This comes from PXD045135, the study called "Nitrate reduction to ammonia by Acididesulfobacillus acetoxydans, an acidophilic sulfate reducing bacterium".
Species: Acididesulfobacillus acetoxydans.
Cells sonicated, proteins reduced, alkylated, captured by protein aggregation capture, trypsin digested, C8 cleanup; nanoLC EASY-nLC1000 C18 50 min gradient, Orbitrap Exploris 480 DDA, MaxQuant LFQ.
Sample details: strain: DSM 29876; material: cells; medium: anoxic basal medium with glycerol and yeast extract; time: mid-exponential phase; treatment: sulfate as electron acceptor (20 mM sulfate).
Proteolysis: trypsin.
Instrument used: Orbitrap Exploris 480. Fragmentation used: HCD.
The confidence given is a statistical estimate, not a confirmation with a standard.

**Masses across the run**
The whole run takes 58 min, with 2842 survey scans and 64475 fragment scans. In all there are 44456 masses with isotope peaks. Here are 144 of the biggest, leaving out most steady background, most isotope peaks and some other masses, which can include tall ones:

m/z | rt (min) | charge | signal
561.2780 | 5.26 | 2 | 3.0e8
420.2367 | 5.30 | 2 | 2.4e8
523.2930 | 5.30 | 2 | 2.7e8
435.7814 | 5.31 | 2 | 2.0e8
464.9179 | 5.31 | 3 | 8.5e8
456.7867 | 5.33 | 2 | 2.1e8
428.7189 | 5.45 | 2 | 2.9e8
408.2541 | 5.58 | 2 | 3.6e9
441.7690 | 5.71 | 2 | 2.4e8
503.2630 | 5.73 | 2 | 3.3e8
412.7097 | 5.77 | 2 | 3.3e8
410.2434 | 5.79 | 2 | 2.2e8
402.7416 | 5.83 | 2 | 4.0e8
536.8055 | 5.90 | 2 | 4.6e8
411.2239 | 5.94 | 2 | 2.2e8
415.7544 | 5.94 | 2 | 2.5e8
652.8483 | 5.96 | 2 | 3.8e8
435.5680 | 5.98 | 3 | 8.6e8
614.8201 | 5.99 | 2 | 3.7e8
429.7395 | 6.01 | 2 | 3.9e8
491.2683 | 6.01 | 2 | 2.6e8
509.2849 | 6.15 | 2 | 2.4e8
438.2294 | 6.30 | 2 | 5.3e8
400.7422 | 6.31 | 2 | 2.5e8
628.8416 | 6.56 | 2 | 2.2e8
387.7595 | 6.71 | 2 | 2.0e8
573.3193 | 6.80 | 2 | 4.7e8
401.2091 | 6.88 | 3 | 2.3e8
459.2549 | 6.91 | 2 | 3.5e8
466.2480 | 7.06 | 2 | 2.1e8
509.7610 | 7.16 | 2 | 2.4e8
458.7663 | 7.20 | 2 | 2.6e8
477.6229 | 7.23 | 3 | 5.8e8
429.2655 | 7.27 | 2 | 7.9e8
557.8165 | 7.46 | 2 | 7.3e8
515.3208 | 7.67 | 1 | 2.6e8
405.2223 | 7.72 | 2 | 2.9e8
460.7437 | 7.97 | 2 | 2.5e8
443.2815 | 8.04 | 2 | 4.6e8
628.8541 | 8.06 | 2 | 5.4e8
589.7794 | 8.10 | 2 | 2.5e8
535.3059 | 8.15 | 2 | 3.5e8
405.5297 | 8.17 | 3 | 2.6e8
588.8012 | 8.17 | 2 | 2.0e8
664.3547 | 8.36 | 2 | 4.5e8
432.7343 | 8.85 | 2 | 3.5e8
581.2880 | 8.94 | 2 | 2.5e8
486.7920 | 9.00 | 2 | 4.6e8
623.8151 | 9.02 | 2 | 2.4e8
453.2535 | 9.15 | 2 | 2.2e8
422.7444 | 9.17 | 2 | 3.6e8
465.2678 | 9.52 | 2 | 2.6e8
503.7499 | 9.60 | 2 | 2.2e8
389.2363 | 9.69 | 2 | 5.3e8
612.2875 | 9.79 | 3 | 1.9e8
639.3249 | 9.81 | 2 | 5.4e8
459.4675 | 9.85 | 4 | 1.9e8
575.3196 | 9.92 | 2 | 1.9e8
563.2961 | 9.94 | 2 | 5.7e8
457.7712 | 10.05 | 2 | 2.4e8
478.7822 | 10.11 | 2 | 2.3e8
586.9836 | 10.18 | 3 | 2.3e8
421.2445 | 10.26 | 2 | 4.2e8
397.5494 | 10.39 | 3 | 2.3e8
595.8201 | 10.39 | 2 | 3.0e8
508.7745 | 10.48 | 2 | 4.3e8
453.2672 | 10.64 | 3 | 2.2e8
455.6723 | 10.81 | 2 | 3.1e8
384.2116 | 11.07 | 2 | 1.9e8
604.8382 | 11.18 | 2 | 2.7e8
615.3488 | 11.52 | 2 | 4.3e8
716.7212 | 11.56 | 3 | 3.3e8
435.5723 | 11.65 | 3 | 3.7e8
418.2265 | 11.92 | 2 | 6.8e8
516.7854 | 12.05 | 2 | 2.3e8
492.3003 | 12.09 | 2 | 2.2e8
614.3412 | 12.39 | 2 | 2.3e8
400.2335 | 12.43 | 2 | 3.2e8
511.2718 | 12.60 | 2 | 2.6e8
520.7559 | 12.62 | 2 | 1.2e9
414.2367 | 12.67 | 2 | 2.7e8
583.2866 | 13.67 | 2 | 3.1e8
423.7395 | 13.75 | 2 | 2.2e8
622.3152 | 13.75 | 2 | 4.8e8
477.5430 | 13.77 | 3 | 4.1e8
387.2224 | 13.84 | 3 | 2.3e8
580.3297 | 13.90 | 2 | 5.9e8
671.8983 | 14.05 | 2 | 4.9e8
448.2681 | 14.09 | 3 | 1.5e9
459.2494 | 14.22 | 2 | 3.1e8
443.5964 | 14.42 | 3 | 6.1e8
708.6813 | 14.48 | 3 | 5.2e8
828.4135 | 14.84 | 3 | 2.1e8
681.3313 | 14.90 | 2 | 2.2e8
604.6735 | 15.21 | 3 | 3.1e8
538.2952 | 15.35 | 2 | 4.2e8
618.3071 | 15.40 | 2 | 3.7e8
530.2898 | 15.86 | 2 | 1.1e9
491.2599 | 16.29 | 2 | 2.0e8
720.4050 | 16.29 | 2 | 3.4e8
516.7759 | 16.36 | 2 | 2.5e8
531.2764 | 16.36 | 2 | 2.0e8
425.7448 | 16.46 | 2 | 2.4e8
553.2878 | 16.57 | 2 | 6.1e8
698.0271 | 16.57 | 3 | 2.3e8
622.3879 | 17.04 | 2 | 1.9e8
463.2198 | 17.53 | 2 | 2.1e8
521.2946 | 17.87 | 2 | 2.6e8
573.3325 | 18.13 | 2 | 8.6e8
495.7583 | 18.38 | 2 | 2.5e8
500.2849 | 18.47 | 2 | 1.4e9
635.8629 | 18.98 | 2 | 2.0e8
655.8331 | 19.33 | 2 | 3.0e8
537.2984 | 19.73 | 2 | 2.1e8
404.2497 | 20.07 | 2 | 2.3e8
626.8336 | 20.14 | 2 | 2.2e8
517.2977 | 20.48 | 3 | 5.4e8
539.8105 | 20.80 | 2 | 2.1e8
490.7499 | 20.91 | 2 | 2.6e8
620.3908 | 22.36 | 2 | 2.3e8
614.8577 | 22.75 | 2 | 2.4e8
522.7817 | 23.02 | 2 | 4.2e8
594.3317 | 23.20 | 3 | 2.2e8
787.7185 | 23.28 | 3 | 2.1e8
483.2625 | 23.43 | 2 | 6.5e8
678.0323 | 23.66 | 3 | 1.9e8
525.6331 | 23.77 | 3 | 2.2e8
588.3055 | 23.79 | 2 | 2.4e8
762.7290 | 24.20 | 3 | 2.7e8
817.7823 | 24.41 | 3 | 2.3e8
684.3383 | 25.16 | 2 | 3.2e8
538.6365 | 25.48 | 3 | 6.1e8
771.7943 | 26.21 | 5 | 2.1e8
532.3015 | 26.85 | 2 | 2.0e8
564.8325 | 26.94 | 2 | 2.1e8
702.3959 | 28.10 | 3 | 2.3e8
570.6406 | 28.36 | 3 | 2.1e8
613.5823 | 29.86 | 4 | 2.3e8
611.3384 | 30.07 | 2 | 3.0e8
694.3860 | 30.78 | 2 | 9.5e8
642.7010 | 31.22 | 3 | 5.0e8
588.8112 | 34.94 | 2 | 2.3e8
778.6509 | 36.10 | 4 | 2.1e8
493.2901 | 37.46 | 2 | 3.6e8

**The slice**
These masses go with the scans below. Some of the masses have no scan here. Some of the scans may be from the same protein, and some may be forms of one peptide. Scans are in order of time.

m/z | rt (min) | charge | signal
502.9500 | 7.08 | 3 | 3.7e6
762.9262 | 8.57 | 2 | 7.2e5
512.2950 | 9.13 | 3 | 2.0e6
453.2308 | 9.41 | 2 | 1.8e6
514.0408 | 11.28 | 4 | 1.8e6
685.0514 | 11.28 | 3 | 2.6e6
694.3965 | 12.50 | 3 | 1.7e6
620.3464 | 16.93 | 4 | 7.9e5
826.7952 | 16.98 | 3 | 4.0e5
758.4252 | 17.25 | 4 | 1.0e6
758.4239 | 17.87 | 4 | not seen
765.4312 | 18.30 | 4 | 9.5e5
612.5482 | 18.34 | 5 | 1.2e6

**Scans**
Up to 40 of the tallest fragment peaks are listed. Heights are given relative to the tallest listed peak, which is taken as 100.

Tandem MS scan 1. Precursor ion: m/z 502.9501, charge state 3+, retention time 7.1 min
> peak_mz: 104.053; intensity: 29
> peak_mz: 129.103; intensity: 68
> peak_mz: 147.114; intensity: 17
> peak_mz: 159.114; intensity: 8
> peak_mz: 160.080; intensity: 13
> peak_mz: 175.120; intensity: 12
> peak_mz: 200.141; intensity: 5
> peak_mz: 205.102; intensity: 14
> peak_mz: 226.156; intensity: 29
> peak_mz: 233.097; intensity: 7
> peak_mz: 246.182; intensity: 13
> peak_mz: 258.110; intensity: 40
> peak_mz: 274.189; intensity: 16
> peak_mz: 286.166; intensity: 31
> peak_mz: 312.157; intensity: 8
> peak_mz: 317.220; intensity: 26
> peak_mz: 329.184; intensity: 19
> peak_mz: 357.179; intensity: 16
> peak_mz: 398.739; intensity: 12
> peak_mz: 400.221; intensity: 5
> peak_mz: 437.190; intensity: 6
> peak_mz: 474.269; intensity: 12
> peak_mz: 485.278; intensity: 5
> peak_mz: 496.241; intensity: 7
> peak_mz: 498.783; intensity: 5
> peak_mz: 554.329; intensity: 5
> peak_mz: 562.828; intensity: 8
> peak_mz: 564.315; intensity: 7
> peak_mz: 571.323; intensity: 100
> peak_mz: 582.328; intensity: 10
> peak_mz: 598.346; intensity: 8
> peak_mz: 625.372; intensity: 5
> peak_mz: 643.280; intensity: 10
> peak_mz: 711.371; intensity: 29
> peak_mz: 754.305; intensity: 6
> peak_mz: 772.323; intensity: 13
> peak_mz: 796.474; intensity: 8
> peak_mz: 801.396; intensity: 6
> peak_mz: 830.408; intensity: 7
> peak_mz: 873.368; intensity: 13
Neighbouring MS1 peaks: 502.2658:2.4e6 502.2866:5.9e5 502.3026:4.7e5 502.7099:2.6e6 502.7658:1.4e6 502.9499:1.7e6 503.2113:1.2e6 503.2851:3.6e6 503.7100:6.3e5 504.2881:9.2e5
Likeliest peptide: ES[Dehydrated]IAKAEPKPAEVR
Confidence in the match: 0.45
Could also be: E[Dehydrated]SIAKAEPKPAEVR (prob. 0.40)
Same sequence; the site is what is uncertain.
Peak assignments, taking the likeliest candidate: 175.120 y1; 274.189 y2; 474.269 y4; 571.323 y5; 286.166 y5 2+; 796.474 y7; 398.739 y7 2+; 498.783 y9 2+; 562.828 y10 2+; 598.346 y11 2+; 312.157 b3; 582.328 b6; 711.371 b7; 564.315 b6-H2O; 554.329 a6; 200.141 int(AK); 226.156 int(PK); 329.184 int(KAE); 400.221 int(AKAE)

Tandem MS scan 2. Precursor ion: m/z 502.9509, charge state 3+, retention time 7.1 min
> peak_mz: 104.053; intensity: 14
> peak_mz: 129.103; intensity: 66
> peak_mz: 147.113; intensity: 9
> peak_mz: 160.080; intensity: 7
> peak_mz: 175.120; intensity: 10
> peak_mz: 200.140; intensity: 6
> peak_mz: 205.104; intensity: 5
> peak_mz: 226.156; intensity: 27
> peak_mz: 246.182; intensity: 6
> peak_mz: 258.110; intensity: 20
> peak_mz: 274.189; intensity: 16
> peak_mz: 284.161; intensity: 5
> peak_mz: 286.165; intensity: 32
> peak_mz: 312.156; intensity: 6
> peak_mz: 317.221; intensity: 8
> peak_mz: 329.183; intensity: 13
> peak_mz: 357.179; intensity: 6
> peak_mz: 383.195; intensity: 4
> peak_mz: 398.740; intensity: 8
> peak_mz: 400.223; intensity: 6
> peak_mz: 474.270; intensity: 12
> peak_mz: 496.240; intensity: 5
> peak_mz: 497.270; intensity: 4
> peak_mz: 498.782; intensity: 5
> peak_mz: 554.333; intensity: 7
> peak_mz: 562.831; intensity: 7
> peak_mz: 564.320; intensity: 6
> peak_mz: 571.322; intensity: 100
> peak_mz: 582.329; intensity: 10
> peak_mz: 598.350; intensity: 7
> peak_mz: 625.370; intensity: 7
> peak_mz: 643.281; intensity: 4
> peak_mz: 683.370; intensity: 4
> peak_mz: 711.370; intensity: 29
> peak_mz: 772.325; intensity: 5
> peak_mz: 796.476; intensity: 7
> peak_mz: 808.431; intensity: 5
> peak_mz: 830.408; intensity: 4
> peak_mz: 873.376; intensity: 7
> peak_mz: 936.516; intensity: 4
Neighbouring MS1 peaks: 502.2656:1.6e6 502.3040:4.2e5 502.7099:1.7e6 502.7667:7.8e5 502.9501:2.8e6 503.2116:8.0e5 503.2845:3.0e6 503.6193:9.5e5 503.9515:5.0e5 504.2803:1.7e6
Likeliest peptide: ES[Dehydrated]IAKAEPKPAEVR
Confidence in the match: 0.45
Could also be: E[Dehydrated]SIAKAEPKPAEVR (prob. 0.40)
Same sequence; the site is what is uncertain.
Peak assignments, taking the likeliest candidate: 175.120 y1; 274.189 y2; 474.270 y4; 571.322 y5; 286.165 y5 2+; 796.476 y7; 398.740 y7 2+; 498.782 y9 2+; 562.831 y10 2+; 598.350 y11 2+; 312.156 b3; 383.195 b4; 582.329 b6; 711.370 b7; 808.431 b8; 936.516 b9; 564.320 b6-H2O; 284.161 a3; 554.333 a6; 497.270 precursor-NH3 3+; 200.140 int(AK); 226.156 int(PK); 329.183 int(KAE); 400.223 int(AKAE)

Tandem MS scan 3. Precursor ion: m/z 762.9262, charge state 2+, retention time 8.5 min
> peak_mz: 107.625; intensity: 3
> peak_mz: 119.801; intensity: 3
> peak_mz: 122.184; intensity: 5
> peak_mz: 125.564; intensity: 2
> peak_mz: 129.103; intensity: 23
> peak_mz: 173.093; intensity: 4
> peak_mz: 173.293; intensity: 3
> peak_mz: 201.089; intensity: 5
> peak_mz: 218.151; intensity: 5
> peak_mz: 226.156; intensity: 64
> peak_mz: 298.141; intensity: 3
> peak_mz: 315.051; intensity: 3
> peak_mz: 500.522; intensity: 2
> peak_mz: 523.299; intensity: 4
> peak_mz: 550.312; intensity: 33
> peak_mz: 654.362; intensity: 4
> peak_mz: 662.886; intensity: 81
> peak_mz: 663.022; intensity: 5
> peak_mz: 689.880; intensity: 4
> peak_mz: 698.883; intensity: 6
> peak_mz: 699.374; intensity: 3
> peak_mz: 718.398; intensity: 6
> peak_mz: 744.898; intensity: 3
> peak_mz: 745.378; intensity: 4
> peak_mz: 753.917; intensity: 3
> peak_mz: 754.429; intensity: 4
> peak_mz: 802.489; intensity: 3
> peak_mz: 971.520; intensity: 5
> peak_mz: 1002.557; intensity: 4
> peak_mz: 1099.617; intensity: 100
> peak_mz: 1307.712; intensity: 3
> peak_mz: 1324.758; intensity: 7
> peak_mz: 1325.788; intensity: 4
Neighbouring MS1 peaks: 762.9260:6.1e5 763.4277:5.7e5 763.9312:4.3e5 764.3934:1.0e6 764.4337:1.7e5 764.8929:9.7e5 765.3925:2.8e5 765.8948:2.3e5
Likeliest peptide: AEPKPAEVRESIAK
Confidence in the match: 0.99
Peak assignments: 218.151 y2; 802.489 y7; 1002.557 y9; 1099.617 y10; 550.312 y10 2+; 1324.758 y12; 662.886 y12 2+; 201.089 b2; 298.141 b3; 523.299 b5; 1307.712 b12; 654.362 b12 2+; 689.880 b13 2+; 129.103 y1-H2O; 718.398 y13-H2O 2+; 173.093 a2; 753.917 precursor-H2O 2+; 226.156 int(PK)

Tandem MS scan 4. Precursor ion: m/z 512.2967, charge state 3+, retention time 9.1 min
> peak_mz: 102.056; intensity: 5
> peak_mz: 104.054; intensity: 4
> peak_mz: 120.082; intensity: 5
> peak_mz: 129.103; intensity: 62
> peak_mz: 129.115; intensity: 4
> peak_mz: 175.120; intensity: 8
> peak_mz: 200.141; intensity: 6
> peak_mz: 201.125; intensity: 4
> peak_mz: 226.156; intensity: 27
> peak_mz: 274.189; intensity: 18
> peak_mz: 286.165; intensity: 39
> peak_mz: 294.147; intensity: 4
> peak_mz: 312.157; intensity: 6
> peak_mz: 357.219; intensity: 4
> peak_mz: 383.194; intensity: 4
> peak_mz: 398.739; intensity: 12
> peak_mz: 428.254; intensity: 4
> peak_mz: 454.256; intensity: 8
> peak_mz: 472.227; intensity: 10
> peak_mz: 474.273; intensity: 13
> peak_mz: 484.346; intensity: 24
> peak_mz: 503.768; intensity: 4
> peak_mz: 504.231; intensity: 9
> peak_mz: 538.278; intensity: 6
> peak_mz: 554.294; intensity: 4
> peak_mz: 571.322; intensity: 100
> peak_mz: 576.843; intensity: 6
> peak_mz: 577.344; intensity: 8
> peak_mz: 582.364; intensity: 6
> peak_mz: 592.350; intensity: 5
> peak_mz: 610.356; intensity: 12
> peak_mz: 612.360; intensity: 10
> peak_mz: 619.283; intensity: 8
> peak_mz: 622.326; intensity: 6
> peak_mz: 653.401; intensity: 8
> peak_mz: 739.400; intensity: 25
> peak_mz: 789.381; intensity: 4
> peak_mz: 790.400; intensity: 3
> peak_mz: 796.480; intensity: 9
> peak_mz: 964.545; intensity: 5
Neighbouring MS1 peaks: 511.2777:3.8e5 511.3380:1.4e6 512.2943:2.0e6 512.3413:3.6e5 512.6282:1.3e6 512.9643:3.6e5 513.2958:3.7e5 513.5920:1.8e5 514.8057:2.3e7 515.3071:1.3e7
Likeliest peptide: [Glu->pyro-Glu]-ESIAKVEPKPAEVR
Confidence in the match: 0.70
Peak assignments: 175.120 y1; 274.189 y2; 474.273 y4; 571.322 y5; 286.165 y5 2+; 796.480 y7; 398.739 y7 2+; 576.843 y10 2+; 612.360 y11 2+; 312.157 b3; 383.194 b4; 610.356 b6; 739.400 b7; 964.545 b9; 554.294 y5-NH3; 454.256 y8-H2O 2+; 294.147 b3-H2O; 592.350 b6-H2O; 582.364 a6; 200.141 int(AK); 201.125 int(SI); 226.156 int(PK); 428.254 int(AKVE); 102.056 E immonium; 129.115 R immonium; 577.344 y10 2+ M+1

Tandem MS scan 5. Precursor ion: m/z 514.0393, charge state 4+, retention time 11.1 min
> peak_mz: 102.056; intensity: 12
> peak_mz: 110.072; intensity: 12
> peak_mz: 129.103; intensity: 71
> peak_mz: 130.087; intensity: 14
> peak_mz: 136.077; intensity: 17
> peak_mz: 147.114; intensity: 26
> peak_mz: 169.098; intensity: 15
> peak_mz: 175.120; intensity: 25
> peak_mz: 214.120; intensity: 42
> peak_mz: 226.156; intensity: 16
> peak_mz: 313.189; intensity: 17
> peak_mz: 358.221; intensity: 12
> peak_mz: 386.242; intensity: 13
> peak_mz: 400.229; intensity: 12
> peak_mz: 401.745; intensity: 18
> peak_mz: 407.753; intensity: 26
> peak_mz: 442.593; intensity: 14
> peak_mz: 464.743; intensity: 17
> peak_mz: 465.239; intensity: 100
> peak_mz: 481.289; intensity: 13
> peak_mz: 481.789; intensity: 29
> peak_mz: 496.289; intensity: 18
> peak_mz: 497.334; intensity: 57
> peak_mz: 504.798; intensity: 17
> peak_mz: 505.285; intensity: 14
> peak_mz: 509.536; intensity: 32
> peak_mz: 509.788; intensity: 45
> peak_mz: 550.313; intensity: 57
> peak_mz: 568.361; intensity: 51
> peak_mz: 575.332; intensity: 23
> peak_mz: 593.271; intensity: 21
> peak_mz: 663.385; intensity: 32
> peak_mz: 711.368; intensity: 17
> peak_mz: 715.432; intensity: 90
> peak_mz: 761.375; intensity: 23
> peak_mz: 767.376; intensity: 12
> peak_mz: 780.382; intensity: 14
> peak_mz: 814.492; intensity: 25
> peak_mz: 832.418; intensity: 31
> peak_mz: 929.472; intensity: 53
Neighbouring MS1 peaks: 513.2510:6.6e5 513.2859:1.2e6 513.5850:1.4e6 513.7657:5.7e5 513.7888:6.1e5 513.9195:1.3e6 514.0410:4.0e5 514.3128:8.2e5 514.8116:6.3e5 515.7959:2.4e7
Likeliest peptide: ESIAKAEPKPAEVRESIAK
Confidence in the match: 0.60
Peak assignments: 147.114 y1; 401.745 y7 2+; 550.313 y10 2+; 575.332 y16 3+; 129.103 y1-H2O; 130.087 y1-NH3; 711.368 b7-H2O; 102.056 a1; 509.536 precursor-H2O 4+; 509.788 precursor-NH3 4+

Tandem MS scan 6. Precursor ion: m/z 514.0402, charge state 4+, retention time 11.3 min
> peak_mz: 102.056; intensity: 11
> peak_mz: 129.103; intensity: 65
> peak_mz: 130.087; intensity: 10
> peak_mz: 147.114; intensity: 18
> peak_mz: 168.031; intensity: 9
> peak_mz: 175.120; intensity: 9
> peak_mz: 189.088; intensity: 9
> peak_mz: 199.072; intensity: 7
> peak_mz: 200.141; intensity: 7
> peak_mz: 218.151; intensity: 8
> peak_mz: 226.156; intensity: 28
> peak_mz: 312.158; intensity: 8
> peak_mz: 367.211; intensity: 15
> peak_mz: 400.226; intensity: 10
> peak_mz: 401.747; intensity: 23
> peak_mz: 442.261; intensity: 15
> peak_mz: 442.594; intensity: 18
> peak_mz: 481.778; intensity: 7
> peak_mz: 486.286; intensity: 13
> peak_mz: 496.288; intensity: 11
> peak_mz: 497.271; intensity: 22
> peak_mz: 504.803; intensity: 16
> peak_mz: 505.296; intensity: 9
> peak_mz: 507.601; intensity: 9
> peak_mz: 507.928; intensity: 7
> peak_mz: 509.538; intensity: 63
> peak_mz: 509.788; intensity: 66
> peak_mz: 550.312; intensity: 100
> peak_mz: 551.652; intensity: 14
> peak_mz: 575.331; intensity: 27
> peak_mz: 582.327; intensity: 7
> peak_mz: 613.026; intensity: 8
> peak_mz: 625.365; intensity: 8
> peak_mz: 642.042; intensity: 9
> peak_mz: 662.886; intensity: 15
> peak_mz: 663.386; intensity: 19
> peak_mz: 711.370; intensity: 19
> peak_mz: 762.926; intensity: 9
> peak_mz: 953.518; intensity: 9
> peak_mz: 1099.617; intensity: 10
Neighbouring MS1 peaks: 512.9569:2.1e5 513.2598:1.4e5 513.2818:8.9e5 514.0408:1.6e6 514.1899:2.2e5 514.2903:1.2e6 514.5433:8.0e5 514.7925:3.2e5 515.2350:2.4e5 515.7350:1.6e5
Compared with scan 3, the neutral mass is about 528.29 Da heavier. The peaks in common include that scan's y2, y10, y10 2+ and y12 2+.
Likeliest peptide: ESIAKAEPKPAEVRESIAK
Confidence in the match: 0.99
Peak assignments: 147.114 y1; 218.151 y2; 401.747 y7 2+; 1099.617 y10; 550.312 y10 2+; 367.211 y10 3+; 662.886 y12 2+; 442.261 y12 3+; 762.926 y14 2+; 551.652 y15 3+; 575.331 y16 3+; 613.026 y17 3+; 642.042 y18 3+; 481.778 y18 4+; 129.103 y1-H2O; 130.087 y1-NH3; 200.141 y2-H2O; 199.072 b2-H2O; 312.158 b3-H2O; 582.327 b6-H2O; 711.370 b7-H2O; 102.056 a1; 189.088 a2; 509.538 precursor-H2O 4+; 509.788 precursor-NH3 4+; 226.156 int(PK); 442.594 y12 3+ M+1; 663.386 y12 2+ M+1

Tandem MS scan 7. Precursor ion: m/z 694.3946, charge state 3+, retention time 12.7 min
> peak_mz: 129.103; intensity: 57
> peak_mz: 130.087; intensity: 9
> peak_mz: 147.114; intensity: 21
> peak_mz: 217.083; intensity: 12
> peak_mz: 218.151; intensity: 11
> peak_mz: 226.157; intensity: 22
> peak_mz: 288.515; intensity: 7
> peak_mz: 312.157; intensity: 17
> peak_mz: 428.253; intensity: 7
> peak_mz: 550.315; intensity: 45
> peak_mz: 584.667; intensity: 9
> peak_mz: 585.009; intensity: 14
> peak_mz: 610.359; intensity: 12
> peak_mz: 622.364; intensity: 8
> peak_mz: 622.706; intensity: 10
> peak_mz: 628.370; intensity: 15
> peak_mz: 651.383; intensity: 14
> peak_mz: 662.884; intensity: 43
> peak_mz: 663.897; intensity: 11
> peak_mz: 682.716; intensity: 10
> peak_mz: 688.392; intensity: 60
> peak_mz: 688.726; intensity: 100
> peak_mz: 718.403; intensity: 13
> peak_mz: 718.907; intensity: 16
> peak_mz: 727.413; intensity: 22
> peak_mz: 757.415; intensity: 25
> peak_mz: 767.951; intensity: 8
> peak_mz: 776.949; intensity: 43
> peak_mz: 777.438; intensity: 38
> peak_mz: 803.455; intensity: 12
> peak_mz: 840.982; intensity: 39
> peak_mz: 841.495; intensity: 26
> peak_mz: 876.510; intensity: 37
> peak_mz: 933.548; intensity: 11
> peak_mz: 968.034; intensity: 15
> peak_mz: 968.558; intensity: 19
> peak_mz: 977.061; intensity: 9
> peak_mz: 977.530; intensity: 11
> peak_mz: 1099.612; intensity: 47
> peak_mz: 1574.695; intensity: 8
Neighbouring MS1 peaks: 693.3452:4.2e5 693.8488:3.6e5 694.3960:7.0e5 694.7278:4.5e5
Likeliest peptide: ESIAKVEPKPAEVRESIAK
Confidence in the match: 0.99
Peak assignments: 147.114 y1; 218.151 y2; 1099.612 y10; 550.315 y10 2+; 662.884 y12 2+; 727.413 y13 2+; 776.949 y14 2+; 840.982 y15 2+; 876.510 y16 2+; 651.383 y18 3+; 217.083 b2; 628.370 b6; 757.415 b7; 767.951 b14 2+; 968.034 b18 2+; 129.103 y1-H2O; 130.087 y1-NH3; 718.403 y13-H2O 2+; 718.907 y13-NH3 2+; 312.157 b3-H2O; 610.359 b6-H2O; 688.392 precursor-H2O 3+; 688.726 precursor-NH3 3+; 226.157 int(PK); 428.253 int(AKVE)

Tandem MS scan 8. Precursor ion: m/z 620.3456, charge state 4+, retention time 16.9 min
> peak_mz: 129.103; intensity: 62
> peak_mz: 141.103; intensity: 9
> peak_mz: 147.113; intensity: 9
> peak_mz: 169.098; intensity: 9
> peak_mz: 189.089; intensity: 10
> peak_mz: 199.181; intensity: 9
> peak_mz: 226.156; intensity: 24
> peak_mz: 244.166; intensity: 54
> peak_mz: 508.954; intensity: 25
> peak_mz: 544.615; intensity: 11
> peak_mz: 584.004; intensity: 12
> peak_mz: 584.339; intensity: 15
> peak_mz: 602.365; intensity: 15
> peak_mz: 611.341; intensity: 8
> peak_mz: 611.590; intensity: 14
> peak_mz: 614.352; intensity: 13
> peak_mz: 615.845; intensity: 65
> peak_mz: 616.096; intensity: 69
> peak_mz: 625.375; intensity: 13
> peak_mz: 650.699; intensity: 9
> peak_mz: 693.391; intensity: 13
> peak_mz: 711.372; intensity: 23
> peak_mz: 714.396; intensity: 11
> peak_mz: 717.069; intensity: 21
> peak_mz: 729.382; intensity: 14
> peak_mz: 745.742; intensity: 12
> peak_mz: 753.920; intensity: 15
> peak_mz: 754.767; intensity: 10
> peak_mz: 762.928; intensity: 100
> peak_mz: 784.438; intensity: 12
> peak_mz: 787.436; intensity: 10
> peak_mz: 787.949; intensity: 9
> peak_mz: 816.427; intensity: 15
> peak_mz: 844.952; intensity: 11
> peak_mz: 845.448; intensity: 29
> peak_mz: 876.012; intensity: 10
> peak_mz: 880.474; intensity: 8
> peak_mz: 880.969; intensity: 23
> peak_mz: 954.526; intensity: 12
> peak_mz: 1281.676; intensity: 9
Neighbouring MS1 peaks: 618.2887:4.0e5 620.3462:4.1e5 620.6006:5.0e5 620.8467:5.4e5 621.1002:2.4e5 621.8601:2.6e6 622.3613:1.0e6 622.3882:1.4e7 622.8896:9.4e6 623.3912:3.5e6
Relative to scan 6, the neutral mass is about 425.22 Da heavier. Shared peaks include scan 6's y1. Shifted by that mass, divided by the ion's charge: scan 6's y7 2+ to 614.352 (y11 2+ here), y10 2+ to 762.928 (y14 2+ here), y10 3+ to 508.954 (y14 3+ here), y12 3+ to 584.004 (y16 3+ here), y15 3+ to 693.391 (y19 3+ here).
Likeliest peptide: ESIAKAEPKPAEVRESIAKAEPK
Confidence in the match: 0.99
Peak assignments: 147.113 y1; 244.166 y2; 614.352 y11 2+; 714.396 y13 2+; 762.928 y14 2+; 508.954 y14 3+; 584.004 y16 3+; 650.699 y18 3+; 693.391 y19 3+; 717.069 y20 3+; 754.767 y21 3+; 729.382 b7; 954.526 b9; 753.920 b14 2+; 745.742 b21 3+; 129.103 y1-H2O; 226.156 y2-H2O; 625.375 y6-H2O; 711.372 b7-H2O; 189.089 a2; 615.845 precursor-H2O 4+; 616.096 precursor-NH3 4+; 141.103 int(PA-CO); 169.098 int(PA); 584.339 y16 3+ M+1

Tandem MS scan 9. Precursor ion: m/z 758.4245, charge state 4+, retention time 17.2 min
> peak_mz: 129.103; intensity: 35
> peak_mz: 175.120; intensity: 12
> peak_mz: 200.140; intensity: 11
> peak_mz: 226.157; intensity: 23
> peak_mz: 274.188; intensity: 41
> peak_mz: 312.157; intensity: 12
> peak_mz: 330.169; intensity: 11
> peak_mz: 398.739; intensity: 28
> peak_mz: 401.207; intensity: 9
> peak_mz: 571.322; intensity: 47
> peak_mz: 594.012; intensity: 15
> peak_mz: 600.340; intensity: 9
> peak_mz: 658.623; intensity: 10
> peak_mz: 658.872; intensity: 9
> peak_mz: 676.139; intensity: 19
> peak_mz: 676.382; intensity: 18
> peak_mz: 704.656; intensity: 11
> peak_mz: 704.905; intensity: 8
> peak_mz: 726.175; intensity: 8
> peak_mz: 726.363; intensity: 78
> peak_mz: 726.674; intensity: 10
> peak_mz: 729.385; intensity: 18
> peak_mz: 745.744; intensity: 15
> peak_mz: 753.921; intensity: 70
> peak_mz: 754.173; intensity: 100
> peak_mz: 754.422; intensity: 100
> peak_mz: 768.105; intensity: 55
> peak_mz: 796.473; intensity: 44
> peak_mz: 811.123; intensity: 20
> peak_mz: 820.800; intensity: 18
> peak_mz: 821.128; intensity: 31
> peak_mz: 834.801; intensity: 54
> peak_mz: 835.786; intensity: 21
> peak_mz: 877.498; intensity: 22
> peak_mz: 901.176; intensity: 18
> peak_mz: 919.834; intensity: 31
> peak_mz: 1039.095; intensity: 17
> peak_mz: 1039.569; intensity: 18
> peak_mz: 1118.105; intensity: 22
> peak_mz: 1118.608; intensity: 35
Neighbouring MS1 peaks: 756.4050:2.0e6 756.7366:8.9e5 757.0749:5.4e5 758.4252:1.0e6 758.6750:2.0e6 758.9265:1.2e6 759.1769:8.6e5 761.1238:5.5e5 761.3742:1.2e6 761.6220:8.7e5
Compared with scan 8, this peptide measures about 552.32 Da heavier. Recurring here: scan 8's b7, b14 2+ and b21 3+. Moved by the same mass, divided by the ion's charge: scan 8's y2 to 796.473 (y7 here), y14 2+ to 1039.095 (y19 2+ here), y16 3+ to 768.105 (y21 3+ here), y18 3+ to 834.801 (y23 3+ here), y19 3+ to 877.498 (y24 3+ here).
Likeliest peptide: ESIAKAEPKPAEVRESIAKAEPKPAEVR
Confidence in the match: 0.90
Peak assignments: 175.120 y1; 274.188 y2; 571.322 y5; 796.473 y7; 398.739 y7 2+; 594.012 y16 3+; 1039.095 y19 2+; 768.105 y21 3+; 811.123 y22 3+; 834.801 y23 3+; 877.498 y24 3+; 901.176 y25 3+; 676.139 y25 4+; 330.169 b3; 401.207 b4; 600.340 b6; 729.385 b7; 753.921 b14 2+; 1118.105 b21 2+; 745.744 b21 3+; 820.800 b23 3+; 919.834 b26 3+; 754.422 y14-NH3 2+; 312.157 b3-H2O; 754.173 precursor-NH3 4+; 200.140 int(AK); 226.157 int(PK); 821.128 b23 3+ M+1; 1118.608 b21 2+ M+1

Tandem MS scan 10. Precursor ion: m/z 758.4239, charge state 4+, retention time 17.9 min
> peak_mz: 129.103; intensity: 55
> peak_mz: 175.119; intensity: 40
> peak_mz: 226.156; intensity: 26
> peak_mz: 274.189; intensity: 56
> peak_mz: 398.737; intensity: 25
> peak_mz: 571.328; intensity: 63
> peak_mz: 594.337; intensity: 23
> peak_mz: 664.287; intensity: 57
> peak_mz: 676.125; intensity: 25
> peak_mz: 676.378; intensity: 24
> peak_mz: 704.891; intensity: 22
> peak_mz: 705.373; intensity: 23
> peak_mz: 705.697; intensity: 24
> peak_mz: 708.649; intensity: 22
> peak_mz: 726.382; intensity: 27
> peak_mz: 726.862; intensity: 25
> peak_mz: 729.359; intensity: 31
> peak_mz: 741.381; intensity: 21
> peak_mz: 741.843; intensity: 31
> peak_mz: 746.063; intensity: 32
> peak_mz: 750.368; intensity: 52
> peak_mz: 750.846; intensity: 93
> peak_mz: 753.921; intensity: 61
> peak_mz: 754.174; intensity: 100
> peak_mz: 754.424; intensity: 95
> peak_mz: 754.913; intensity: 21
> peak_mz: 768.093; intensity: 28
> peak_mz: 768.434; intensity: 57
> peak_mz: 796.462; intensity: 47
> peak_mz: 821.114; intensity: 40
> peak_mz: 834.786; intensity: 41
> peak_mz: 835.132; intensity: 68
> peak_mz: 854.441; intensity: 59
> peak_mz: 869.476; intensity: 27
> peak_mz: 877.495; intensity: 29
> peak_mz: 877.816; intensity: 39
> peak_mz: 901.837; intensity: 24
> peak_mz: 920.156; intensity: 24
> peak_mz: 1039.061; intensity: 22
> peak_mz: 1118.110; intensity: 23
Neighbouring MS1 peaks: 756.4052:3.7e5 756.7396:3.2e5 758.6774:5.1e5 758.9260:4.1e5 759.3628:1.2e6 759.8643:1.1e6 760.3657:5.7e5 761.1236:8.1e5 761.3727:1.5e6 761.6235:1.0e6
Same precursor as scan 9. The peaks in common include that scan's y2, y5, y7, y7 2+, y21 3+, y23 3+, y24 3+ and y25 4+.
Likeliest peptide: ESIAKAEPKPAEVRESIAKAEPKPAEVR
Confidence in the match: 0.90
Peak assignments: 175.119 y1; 274.189 y2; 571.328 y5; 796.462 y7; 398.737 y7 2+; 1039.061 y19 2+; 768.093 y21 3+; 834.786 y23 3+; 877.495 y24 3+; 676.125 y25 4+; 753.921 b14 2+; 1118.110 b21 2+; 754.424 y14-NH3 2+; 754.174 precursor-NH3 4+; 676.378 y25 4+ M+1; 768.434 y21 3+ M+1

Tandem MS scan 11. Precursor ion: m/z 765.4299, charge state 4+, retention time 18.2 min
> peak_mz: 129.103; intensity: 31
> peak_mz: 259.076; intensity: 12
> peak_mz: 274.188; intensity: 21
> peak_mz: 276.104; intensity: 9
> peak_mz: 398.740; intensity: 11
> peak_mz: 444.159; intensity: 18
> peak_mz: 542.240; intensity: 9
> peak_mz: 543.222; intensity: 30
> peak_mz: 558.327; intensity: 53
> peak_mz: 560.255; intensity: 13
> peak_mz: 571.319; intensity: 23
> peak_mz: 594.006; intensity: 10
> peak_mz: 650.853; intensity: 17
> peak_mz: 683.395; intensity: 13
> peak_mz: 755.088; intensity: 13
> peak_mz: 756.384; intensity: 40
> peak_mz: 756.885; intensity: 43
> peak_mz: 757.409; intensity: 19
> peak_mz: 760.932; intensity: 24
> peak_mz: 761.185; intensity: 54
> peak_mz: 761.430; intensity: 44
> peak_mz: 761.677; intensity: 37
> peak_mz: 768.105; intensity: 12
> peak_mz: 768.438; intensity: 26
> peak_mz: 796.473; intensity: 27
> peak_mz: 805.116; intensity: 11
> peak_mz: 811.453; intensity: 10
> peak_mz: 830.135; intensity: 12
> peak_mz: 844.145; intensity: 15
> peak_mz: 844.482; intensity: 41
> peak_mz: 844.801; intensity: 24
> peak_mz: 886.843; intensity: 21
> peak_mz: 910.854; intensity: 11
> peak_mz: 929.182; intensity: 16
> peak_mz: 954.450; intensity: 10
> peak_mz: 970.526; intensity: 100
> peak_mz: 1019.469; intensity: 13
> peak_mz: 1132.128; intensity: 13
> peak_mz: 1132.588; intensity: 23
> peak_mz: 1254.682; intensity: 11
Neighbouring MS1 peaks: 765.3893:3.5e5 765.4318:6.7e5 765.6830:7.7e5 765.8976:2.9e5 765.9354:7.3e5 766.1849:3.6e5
Likeliest peptide: ESIAKVEPKPAEVRESIAKAEPKPAEVR
Confidence in the match: 0.90
Peak assignments: 274.188 y2; 571.319 y5; 796.473 y7; 398.740 y7 2+; 594.006 y16 3+; 768.105 y21 3+; 844.145 y23 3+; 886.843 y24 3+; 757.409 b7; 1132.128 b21 2+; 755.088 b21 3+; 830.135 b23 3+; 929.182 b26 3+; 760.932 precursor-H2O 4+; 761.185 precursor-NH3 4+; 761.430 precursor-NH3 4+ M+1; 761.677 precursor-NH3 4+ M+2; 768.438 y21 3+ M+1; 844.482 y23 3+ M+1

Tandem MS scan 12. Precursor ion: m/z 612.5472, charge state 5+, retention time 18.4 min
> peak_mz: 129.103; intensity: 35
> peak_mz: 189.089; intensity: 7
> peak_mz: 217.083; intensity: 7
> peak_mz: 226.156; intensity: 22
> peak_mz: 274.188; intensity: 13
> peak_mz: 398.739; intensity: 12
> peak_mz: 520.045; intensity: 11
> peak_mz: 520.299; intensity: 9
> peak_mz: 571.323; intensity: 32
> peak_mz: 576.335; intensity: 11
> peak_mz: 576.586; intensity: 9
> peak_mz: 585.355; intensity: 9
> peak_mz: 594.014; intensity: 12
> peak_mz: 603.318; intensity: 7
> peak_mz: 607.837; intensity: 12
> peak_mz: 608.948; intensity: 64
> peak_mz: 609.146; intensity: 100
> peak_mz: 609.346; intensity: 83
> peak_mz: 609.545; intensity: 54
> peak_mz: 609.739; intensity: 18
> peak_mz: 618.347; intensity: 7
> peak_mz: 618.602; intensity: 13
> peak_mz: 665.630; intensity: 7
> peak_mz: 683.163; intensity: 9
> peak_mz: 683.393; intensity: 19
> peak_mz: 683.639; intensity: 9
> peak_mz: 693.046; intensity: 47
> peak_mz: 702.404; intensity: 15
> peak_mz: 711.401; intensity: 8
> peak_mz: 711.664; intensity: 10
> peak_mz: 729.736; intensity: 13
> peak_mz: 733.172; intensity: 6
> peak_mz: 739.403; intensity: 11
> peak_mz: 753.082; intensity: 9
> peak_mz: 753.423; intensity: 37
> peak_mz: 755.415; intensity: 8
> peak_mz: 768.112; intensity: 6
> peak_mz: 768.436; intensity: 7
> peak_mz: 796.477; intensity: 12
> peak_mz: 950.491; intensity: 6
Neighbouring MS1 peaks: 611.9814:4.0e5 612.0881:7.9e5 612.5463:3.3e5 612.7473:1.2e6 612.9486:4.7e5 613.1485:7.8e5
Same neutral mass as scan 11, at another charge and at about the same time. Shared peaks include that scan's y2, y5, y7, y7 2+, y16 3+ and y21 3+.
Likeliest peptide: ESIAKVEPKPAEVRESIAKAEPKPAEVR
Confidence in the match: 0.90
Peak assignments: 274.188 y2; 571.323 y5; 796.477 y7; 398.739 y7 2+; 594.014 y16 3+; 693.046 y19 3+; 768.112 y21 3+; 217.083 b2; 739.403 b7-H2O; 189.089 a2; 608.948 precursor-H2O 5+; 609.146 precursor-NH3 5+; 226.156 int(PK); 609.346 precursor-NH3 5+ M+1; 609.545 precursor-NH3 5+ M+2

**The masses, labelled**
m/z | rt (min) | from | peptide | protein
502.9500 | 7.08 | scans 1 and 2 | ES[Dehydrated]IAKAEPKPAEVR (site uncertain) | Beta-defensin antibiotic antimicrobial defensin beta signal defensin bd-32 defb-32 (A0A8S0W8J0)
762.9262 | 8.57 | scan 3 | AEPKPAEVRESIAK | Beta-defensin antibiotic antimicrobial defensin beta signal defensin bd-32 defb-32 (A0A8S0W8J0)
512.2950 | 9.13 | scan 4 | [Glu->pyro-Glu]-ESIAKVEPKPAEVR (uncertain) | Beta-defensin antibiotic antimicrobial defensin beta signal defensin bd-32 defb-32 (A0A8S0W8J0), if the peptide is right
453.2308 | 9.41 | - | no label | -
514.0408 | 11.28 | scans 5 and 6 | ESIAKAEPKPAEVRESIAK | Beta-defensin antibiotic antimicrobial defensin beta signal defensin bd-32 defb-32 (A0A8S0W8J0)
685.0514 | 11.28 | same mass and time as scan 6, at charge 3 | ESIAKAEPKPAEVRESIAK | Beta-defensin antibiotic antimicrobial defensin beta signal defensin bd-32 defb-32 (A0A8S0W8J0)
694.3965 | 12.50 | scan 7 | ESIAKVEPKPAEVRESIAK | Beta-defensin antibiotic antimicrobial defensin beta signal defensin bd-32 defb-32 (A0A8S0W8J0)
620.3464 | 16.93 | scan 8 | ESIAKAEPKPAEVRESIAKAEPK | Beta-defensin antibiotic antimicrobial defensin beta signal defensin bd-32 defb-32 (A0A8S0W8J0)
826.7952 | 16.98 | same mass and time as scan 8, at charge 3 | ESIAKAEPKPAEVRESIAKAEPK | Beta-defensin antibiotic antimicrobial defensin beta signal defensin bd-32 defb-32 (A0A8S0W8J0)
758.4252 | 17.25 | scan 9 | ESIAKAEPKPAEVRESIAKAEPKPAEVR | Beta-defensin antibiotic antimicrobial defensin beta signal defensin bd-32 defb-32 (A0A8S0W8J0)
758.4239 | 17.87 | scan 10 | ESIAKAEPKPAEVRESIAKAEPKPAEVR | Beta-defensin antibiotic antimicrobial defensin beta signal defensin bd-32 defb-32 (A0A8S0W8J0)
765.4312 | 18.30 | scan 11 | ESIAKVEPKPAEVRESIAKAEPKPAEVR | Beta-defensin antibiotic antimicrobial defensin beta signal defensin bd-32 defb-32 (A0A8S0W8J0)
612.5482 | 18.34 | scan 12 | ESIAKVEPKPAEVRESIAKAEPKPAEVR | Beta-defensin antibiotic antimicrobial defensin beta signal defensin bd-32 defb-32 (A0A8S0W8J0)

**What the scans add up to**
- Scans 1, 2, 3, 6, 7, 8, 9, 10, 11 and 12: 7 peptides of Beta-defensin antibiotic antimicrobial defensin beta signal defensin bd-32 defb-32 (DEACI_2519, A0A8S0W8J0). These scans cover residues 311-343 and 353-380 of its 630 residues. Scans 4 and 5 may belong here too.